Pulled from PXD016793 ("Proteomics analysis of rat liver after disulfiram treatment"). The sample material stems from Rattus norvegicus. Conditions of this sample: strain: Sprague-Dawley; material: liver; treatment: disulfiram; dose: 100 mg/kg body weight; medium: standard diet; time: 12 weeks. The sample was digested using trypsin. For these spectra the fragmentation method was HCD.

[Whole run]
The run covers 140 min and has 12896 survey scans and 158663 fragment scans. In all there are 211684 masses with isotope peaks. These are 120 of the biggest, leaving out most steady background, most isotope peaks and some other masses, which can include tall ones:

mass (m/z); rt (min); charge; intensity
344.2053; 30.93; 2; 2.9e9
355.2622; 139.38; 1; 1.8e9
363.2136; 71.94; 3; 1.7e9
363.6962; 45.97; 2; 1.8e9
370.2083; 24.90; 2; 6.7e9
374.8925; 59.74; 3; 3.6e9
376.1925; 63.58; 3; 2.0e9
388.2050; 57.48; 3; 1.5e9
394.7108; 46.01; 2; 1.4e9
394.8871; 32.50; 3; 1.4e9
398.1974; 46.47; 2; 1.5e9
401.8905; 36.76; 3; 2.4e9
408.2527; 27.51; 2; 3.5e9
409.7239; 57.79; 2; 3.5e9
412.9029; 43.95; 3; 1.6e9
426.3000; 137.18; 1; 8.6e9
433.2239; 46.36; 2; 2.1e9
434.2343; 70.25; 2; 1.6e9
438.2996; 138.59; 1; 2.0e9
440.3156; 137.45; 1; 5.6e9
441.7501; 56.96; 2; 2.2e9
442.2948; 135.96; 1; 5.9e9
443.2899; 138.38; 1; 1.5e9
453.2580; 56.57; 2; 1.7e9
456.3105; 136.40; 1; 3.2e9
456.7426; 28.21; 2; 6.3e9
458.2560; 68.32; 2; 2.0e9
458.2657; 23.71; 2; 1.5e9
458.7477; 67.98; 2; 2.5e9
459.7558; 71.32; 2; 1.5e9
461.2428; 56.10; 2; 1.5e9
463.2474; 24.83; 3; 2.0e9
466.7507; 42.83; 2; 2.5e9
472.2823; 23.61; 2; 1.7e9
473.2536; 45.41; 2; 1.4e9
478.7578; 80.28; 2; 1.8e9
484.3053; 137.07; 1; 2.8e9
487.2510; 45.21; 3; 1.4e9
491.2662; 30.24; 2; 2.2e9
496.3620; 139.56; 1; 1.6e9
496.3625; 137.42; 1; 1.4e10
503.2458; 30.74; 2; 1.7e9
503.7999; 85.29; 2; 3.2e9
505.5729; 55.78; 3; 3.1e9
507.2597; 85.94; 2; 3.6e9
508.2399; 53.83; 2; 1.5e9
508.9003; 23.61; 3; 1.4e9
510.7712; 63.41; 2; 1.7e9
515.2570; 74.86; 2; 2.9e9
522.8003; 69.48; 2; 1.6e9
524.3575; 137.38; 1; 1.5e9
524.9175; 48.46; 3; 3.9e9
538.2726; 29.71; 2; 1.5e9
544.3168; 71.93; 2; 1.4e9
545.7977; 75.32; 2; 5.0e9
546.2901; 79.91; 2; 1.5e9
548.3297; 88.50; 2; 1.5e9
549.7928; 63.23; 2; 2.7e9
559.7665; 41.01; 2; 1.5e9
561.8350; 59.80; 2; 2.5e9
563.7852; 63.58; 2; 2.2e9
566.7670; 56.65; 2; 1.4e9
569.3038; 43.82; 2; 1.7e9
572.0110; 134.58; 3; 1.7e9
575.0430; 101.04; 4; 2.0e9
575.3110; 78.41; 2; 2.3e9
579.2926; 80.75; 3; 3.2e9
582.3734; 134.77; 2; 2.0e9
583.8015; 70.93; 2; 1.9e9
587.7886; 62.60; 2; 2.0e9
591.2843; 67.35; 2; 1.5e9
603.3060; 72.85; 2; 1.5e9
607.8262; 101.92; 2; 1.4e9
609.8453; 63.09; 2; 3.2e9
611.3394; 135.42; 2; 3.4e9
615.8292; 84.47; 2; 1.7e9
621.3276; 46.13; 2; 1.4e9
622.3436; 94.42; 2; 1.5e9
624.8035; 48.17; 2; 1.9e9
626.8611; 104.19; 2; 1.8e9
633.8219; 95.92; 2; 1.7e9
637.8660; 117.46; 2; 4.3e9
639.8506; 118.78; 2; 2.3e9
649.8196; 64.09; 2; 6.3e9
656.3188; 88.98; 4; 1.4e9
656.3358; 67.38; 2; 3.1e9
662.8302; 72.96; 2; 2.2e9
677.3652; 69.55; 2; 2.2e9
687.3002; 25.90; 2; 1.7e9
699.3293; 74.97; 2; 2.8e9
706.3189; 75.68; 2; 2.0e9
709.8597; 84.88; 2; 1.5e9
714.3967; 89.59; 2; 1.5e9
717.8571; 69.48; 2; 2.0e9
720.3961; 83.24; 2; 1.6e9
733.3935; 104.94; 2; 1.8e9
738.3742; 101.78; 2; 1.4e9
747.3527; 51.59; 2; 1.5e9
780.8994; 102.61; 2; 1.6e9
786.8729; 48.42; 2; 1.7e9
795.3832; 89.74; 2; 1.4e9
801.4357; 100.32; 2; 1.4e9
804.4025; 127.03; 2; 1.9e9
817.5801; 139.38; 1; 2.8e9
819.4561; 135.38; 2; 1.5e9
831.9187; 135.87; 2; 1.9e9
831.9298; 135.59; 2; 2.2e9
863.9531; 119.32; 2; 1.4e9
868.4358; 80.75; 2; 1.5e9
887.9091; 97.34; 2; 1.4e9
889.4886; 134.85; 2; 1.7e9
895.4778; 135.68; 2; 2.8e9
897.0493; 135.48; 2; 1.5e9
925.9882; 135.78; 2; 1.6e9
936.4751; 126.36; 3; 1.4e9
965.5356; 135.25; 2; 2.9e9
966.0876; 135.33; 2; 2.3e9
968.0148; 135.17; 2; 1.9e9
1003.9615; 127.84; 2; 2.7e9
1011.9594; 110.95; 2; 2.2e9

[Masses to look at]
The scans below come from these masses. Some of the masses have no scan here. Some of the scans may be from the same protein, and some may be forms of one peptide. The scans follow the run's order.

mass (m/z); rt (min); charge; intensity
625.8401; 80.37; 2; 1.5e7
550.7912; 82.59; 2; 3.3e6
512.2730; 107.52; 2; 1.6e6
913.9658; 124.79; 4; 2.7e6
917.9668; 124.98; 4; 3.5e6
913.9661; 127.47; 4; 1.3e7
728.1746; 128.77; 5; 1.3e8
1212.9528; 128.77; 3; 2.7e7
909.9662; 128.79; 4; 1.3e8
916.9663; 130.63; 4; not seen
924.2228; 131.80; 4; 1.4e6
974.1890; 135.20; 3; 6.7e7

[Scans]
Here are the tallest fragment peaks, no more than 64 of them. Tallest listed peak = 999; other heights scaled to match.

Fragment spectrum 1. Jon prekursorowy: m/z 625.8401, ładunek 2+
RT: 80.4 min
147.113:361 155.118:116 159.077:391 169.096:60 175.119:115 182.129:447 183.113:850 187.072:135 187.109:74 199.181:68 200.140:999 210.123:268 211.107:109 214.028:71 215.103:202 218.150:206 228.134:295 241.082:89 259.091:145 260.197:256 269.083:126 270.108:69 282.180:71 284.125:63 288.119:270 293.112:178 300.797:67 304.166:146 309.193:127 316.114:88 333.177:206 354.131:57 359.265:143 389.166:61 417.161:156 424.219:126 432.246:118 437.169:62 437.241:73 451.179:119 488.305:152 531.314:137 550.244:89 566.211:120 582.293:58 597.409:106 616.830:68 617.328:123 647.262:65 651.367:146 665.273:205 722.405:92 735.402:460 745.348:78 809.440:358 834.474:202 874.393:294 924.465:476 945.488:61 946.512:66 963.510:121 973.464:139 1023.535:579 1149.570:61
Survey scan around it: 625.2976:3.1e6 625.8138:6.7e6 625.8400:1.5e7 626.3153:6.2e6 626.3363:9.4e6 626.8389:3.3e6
Call: QVVDSAYEVIK, highly likely, 90%
Assignments: 147.113 [y1] | 159.077 [internal SA] | 187.109 [internal VD-28] | 200.140 [a2] | 210.123 [b2-18] | 211.107 [b2-17] | 215.103 [internal VD] | 228.134 [b2] | 260.197 [y2] | 293.112 [internal YE] | 309.193 [b3-18] | 359.265 [y3] | 424.219 [b4-18] | 437.169 [internal DSAY] | 451.179 [internal SAYE] | 488.305 [y4] | 582.293 [b6-18] | 616.830 [precursor-18^2+] | 617.328 [precursor-17^2+] | 651.367 [y5] | 722.405 [y6] | 745.348 [b7-18] | 809.440 [y7] | 874.393 [b8-18] | 924.465 [y8] | 973.464 [b9-18] | 1023.535 [y9]

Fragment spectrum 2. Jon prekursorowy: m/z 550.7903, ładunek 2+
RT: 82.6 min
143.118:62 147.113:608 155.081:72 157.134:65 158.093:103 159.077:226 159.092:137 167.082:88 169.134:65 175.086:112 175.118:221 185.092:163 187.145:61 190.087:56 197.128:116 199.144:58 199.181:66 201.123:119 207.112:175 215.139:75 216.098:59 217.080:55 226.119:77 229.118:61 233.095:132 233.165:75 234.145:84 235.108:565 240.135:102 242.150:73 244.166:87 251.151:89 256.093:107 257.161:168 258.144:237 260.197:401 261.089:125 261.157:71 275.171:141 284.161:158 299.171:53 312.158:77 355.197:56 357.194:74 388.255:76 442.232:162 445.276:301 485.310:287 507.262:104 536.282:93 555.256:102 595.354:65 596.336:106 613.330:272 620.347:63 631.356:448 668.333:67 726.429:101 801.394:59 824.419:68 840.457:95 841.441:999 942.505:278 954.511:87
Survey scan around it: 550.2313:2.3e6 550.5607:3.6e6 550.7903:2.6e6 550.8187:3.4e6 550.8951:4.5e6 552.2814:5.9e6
Call: SAD(-h2o)TLWGIQK, more likely than not, 70%; or SADT(-h2o)LWGIQK, less likely, 15%
The peaks do not settle the modification site.
Assignments (top candidate): 147.113 [y1] | 159.077 [b2] | 159.092 [Imm-W] | 256.093 [b3] | 257.161 [y2-18] | 258.144 [y2-17] | 275.171 [y2] | 299.171 [internal GIQ] | 312.158 [internal D(-h2o)TL] | 357.194 [internal LWG] | 388.255 [y3] | 445.276 [y4] | 631.356 [y5] | 942.505 [y8]

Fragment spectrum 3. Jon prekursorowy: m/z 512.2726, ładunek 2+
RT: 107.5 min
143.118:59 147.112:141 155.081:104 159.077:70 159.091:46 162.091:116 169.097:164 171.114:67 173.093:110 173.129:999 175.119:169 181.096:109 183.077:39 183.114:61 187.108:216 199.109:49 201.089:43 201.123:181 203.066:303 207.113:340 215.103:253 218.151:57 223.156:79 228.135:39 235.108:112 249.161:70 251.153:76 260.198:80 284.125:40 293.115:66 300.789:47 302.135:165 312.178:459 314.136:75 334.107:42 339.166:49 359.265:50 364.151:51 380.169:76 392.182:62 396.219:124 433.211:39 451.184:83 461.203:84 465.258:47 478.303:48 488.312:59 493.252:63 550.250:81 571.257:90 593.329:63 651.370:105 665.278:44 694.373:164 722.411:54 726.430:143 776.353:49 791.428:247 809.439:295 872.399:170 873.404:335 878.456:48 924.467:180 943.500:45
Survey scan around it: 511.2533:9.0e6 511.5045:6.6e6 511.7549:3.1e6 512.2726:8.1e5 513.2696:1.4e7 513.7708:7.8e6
Relative to scan 1, the neutral mass is about 227.13 Da lighter. Recurring here: scan 1's y1, y2, y3, y4, y5, y6, y7 and y8.
Call: VDSAYEVIK, almost certain, 99%
Assignments: 147.112 [y1] | 187.108 [a2] | 215.103 [b2] | 260.198 [y2] | 284.125 [b3-18] | 302.135 [b3] | 359.265 [y3] | 364.151 [internal AYE] | 392.182 [internal YEV] | 396.219 [y7-18^2+] | 451.184 [internal SAYE] | 488.312 [y4] | 651.370 [y5] | 665.278 [b6] | 722.411 [y6] | 791.428 [y7-18] | 809.439 [y7] | 924.467 [y8]

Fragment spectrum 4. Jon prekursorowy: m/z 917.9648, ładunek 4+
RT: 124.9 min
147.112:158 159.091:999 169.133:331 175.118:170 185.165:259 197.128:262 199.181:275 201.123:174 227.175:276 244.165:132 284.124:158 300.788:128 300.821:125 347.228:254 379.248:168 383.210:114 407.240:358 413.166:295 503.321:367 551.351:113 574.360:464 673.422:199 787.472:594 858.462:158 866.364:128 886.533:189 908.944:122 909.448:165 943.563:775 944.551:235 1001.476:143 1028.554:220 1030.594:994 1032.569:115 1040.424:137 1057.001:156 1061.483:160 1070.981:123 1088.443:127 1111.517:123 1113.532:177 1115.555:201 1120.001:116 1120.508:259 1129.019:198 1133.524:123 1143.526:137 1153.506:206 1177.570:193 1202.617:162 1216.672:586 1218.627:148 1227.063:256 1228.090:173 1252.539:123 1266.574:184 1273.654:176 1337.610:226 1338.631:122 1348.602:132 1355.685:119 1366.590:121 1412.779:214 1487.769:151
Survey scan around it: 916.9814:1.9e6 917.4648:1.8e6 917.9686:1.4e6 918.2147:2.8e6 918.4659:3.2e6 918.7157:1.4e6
Call: LGVHPLSC(cam)HGW(diox)VLGEHGDSSVPVWSGVNVAGVSLK, less likely, 30%
Assignments: 147.112 [y1] | 159.091 [Imm-W] | 169.133 [internal VP-28] | 197.128 [internal VP] | 201.123 [internal LS] | 347.228 [y3] | 379.248 [a4] | 383.210 [internal PVW] | 407.240 [b4] | 503.321 [y5] | 574.360 [y6] | 673.422 [y7] | 787.472 [y8] | 886.533 [y9] | 909.448 [b25^3+] | 943.563 [y10] | 1030.594 [y11] | 1120.001 [b21-18^2+] | 1120.508 [b21-18^2+ M+1] | 1129.019 [b21^2+] | 1177.570 [b22^2+] | 1216.672 [y12] | 1227.063 [b23^2+] | 1412.779 [y14]

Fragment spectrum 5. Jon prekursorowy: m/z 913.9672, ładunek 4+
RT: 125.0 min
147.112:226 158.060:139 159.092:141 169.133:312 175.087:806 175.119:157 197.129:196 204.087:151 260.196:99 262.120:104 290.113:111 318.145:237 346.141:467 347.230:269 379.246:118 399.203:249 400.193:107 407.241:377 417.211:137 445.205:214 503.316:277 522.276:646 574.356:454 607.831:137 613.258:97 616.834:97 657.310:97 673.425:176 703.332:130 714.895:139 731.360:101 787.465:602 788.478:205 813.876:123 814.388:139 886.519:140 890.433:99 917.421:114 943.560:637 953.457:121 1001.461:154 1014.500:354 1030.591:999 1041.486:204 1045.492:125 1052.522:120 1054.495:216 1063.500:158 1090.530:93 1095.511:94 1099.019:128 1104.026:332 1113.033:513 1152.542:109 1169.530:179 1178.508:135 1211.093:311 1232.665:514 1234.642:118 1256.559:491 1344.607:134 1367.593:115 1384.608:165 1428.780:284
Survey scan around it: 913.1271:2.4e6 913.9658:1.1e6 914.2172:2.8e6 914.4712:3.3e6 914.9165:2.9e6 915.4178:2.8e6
Call: LGVHPLSC(cam)HGWVLGEHGDSSVPVW(ox)SGVNVAGVSLK, about even, 40%
Assignments: 147.112 [y1] | 159.092 [Imm-W] | 169.133 [internal VP-28] | 197.129 [internal VP] | 260.196 [y2] | 262.120 [internal W(ox)S-28] | 290.113 [internal W(ox)S] | 347.230 [y3] | 379.246 [a4] | 399.203 [internal PVW(ox)] | 407.241 [b4] | 503.316 [y5] | 574.356 [y6] | 607.831 [y12-18^2+] | 616.834 [y12^2+] | 673.425 [y7] | 714.895 [y14^2+] | 787.465 [y8] | 890.433 [b16^2+] | 943.560 [y10] | 1030.591 [y11] | 1054.495 [b20-18^2+] | 1063.500 [b20^2+] | 1090.530 [y22-17^2+] | 1104.026 [b21-18^2+] | 1113.033 [b21^2+] | 1152.542 [b22-18^2+] | 1211.093 [b23^2+] | 1232.665 [y12] | 1428.780 [y14]

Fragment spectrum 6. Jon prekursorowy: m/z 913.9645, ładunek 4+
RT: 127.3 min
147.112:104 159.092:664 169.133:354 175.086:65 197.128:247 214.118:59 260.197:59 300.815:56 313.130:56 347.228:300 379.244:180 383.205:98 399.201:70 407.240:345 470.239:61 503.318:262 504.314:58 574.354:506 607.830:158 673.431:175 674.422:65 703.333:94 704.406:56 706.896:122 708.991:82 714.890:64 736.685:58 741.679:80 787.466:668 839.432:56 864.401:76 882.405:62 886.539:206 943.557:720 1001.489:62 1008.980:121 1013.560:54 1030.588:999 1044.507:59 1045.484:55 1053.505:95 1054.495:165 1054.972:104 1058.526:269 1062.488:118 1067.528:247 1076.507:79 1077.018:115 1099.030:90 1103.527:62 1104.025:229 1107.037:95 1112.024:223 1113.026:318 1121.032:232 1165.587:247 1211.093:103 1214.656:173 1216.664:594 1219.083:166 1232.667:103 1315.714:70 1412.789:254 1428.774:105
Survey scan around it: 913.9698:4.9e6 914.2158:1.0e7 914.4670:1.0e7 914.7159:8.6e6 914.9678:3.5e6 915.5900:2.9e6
Call: LGVHPLSC(cam)HGW(ox)VLGEHGDSSVPVWSGVNVAGVSLK, about even, 50%; or LGVHPLSC(cam)HGWVLGEH(ox)GDSSVPVWSGVNVAGVSLK, less likely, 15%
The peaks do not settle the modification site.
Assignments (top candidate): 147.112 [y1] | 159.092 [Imm-W] | 169.133 [internal VP-28] | 197.128 [internal VP] | 214.118 [internal VN] | 260.197 [y2] | 347.228 [y3] | 379.244 [a4] | 383.205 [internal PVW] | 407.240 [b4] | 470.239 [internal PVWS] | 503.318 [y5] | 574.354 [y6] | 673.431 [y7] | 704.406 [b7] | 706.896 [y14^2+] | 787.466 [y8] | 886.539 [y9] | 943.557 [y10] | 1001.489 [b9] | 1013.560 [y11-17] | 1030.588 [y11] | 1058.526 [b10] | 1062.488 [b20-18^2+] | 1112.024 [b21-18^2+] | 1121.032 [b21^2+] | 1216.664 [y12] | 1219.083 [b23^2+] | 1412.789 [y14]

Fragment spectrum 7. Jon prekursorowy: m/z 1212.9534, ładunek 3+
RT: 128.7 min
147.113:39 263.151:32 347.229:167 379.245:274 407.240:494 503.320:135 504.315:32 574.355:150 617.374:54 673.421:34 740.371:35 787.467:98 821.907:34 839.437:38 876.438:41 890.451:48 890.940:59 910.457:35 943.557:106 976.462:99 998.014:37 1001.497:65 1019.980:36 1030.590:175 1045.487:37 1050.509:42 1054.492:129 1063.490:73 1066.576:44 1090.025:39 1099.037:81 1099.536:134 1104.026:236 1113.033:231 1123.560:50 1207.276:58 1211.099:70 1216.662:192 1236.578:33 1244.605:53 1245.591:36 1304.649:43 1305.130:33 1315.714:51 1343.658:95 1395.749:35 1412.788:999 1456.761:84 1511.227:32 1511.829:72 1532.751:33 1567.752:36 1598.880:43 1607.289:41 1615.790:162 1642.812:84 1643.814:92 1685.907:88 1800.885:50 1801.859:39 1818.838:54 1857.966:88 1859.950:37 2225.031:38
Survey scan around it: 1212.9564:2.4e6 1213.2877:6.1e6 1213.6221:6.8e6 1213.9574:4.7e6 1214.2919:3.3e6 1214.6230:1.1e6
Call: LGVHPLSC(cam)HGWVLGEHGDSSVPVWSGVNVAGVSLK, almost certain, 99%
Assignments: 147.113 [y1] | 347.229 [y3] | 379.245 [a4] | 407.240 [b4] | 503.320 [y5] | 574.355 [y6] | 617.374 [b6] | 673.421 [y7] | 787.467 [y8] | 821.907 [b15^2+] | 890.451 [b16^2+] | 943.557 [y10] | 976.462 [b18^2+] | 998.014 [y20^2+] | 1001.497 [b9] | 1019.980 [b19^2+] | 1030.590 [y11] | 1054.492 [b20-18^2+] | 1063.490 [b20^2+] | 1104.026 [b21-18^2+] | 1113.033 [b21^2+] | 1207.276 [precursor-17^3+] | 1211.099 [b23^2+] | 1216.662 [y12] | 1244.605 [b11] | 1315.714 [y13] | 1343.658 [b12] | 1395.749 [y14-17] | 1412.788 [y14] | 1456.761 [b13] | 1511.829 [y15] | 1567.752 [b30^2+] | 1598.880 [y16] | 1607.289 [y31-17^2+] | 1615.790 [y31^2+] | 1642.812 [b15] | 1643.814 [b15 M+1] | 1685.907 [y17] | 1857.966 [y19] | 2225.031 [b21]

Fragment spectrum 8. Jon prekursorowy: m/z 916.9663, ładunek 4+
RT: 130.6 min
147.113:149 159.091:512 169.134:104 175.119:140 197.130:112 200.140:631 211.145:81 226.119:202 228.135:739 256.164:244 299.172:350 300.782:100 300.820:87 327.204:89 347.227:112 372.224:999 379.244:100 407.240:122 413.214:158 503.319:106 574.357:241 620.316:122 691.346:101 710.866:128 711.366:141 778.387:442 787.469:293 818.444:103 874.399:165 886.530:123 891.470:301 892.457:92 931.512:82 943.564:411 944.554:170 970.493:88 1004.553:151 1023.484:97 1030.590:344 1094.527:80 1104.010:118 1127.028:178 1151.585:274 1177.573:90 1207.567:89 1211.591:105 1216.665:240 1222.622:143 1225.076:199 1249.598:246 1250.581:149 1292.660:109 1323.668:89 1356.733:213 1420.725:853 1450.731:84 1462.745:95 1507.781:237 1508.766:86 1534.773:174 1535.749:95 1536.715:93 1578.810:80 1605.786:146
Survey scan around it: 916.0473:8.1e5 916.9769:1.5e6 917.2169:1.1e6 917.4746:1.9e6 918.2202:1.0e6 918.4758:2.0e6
Call: LGVHPLS(fo)C(cam)HGWVLGEHGDSSVPVWSGVNVAGVSLK, less likely, 10%; or LGVHPLSC(cam)HGWVLGEHGDS(fo)SVPVWSGVNVAGVSLK, less likely, 10%; or LGVHPLSC(cam)HGWVLGEHGDSS(fo)VPVWSGVNVAGVSLK, less likely, 10%
The peaks do not settle the modification site.
Assignments (top candidate): 147.113 [y1] | 159.091 [Imm-W] | 228.135 [internal VAG] | 327.204 [internal VAGV] | 347.227 [y3] | 379.244 [a4] | 407.240 [b4] | 503.319 [y5] | 574.357 [y6] | 787.469 [y8] | 886.530 [y9] | 892.457 [y18-17^2+] | 943.564 [y10] | 1030.590 [y11] | 1127.028 [b21^2+] | 1216.665 [y12] | 1225.076 [b23^2+]

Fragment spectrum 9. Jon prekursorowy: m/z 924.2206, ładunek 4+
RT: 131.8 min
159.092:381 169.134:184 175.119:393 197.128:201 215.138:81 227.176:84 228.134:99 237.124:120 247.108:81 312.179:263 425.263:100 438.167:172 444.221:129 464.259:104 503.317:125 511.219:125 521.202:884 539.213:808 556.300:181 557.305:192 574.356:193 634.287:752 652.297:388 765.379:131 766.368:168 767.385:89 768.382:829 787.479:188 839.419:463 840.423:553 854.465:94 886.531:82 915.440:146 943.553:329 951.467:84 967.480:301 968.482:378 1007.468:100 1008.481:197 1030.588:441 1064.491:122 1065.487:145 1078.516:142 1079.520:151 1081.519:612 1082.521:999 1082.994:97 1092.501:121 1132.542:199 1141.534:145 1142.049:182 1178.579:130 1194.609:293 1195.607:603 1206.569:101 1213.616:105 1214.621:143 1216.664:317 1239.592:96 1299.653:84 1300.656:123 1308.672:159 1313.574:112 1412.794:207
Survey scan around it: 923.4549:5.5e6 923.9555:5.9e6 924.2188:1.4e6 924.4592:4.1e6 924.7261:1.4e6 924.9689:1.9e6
Call: LGVH(cam)PLSC(cam)HGWVLGEHGDSSVPVWSGVNVAGVSLK, less likely, 20%; or (cam)-LGVHPLSC(cam)HGWVLGEHGDSSVPVWSGVNVAGVSLK, less likely, 10%
The peaks do not settle the modification site.
Assignments (top candidate): 159.092 [Imm-W] | 215.138 [y4-17^2+] | 228.134 [internal VAG] | 464.259 [b4] | 503.317 [y5] | 574.356 [y6] | 886.531 [y9] | 943.553 [y10] | 1030.588 [y11] | 1082.521 [y22-17^2+] | 1082.994 [b20-18^2+] | 1132.542 [b21-18^2+] | 1141.534 [b21^2+] | 1216.664 [y12] | 1239.592 [b23^2+] | 1412.794 [y14]

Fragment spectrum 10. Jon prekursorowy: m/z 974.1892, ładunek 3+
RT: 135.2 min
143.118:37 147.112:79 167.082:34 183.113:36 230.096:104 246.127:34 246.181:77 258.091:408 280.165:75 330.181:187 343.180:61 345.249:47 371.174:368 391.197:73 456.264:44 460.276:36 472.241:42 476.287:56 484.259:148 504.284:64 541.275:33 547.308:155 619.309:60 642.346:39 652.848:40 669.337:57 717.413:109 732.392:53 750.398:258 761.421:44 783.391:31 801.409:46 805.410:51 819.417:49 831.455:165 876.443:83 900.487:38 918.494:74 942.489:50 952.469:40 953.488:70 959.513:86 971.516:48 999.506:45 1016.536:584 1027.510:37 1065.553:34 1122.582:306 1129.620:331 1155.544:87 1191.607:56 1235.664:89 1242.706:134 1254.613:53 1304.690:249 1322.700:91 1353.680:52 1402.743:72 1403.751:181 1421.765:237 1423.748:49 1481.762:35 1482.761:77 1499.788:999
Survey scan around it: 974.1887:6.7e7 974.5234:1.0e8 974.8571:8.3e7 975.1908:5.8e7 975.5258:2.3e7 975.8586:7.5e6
Call: GLYGIKEDVFLSVPC(cam)ILGQNGISDVVK, almost certain, 99%
Assignments: 143.118 [a2] | 147.112 [y1] | 230.096 [internal PC(cam)-28] | 246.181 [y2] | 258.091 [internal PC(cam)] | 345.249 [y3] | 371.174 [internal PC(cam)I] | 391.197 [b4] | 460.276 [y4] | 472.241 [internal KEDV] | 476.287 [a5] | 484.259 [internal PC(cam)IL] | 504.284 [b5] | 547.308 [y5] | 652.848 [b12-18^2+] | 669.337 [internal PC(cam)ILGQ] | 717.413 [y7] | 750.398 [y14^2+] | 761.421 [b7] | 831.455 [y8] | 876.443 [b8] | 942.489 [y9-17] | 959.513 [y9] | 999.506 [y10-17] | 1016.536 [y10] | 1122.582 [b10] | 1129.620 [y11] | 1235.664 [b11] | 1242.706 [y12] | 1304.690 [b12-18] | 1322.700 [b12] | 1402.743 [y13] | 1403.751 [b13-18] | 1421.765 [b13] | 1423.748 [y26-17^2+] | 1482.761 [y14-17] | 1499.788 [y14]

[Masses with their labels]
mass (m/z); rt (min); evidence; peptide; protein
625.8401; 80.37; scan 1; QVVDSAYEVIK; Ldha
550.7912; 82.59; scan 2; SAD(-h2o)TLWGIQK (uncertain); Ldha, if the peptide is right
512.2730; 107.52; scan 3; VDSAYEVIK; Ldha (or a close relative)
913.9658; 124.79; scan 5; LGVHPLSC(cam)HGWVLGEHGDSSVPVW(ox)SGVNVAGVSLK (only a guess); Ldha, if the peptide is right
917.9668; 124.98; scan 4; LGVHPLSC(cam)HGW(diox)VLGEHGDSSVPVWSGVNVAGVSLK (only a guess); Ldha, if the peptide is right
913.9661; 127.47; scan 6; LGVHPLSC(cam)HGW(ox)VLGEHGDSSVPVWSGVNVAGVSLK (uncertain); Ldha, if the peptide is right
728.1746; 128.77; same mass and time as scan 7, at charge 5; LGVHPLSC(cam)HGWVLGEHGDSSVPVWSGVNVAGVSLK; Ldha
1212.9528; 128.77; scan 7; LGVHPLSC(cam)HGWVLGEHGDSSVPVWSGVNVAGVSLK; Ldha
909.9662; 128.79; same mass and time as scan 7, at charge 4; LGVHPLSC(cam)HGWVLGEHGDSSVPVWSGVNVAGVSLK; Ldha
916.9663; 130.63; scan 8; LGVHPLS(fo)C(cam)HGWVLGEHGDSSVPVWSGVNVAGVSLK (only a guess); Ldha, if the peptide is right
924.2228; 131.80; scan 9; LGVH(cam)PLSC(cam)HGWVLGEHGDSSVPVWSGVNVAGVSLK (only a guess); Ldha, if the peptide is right
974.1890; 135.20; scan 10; GLYGIKEDVFLSVPC(cam)ILGQNGISDVVK; Ldha

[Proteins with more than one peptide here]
- Scans 1, 3, 7 and 10: 4 peptides of L-lactate dehydrogenase A chain (Ldha, P04642). These scans cover residues 178-212, 233-243 and 279-305 of its 332 residues. 1 of the peptides could also come from a close relative. Scans 2, 4, 5, 6, 8 and 9 may belong here too.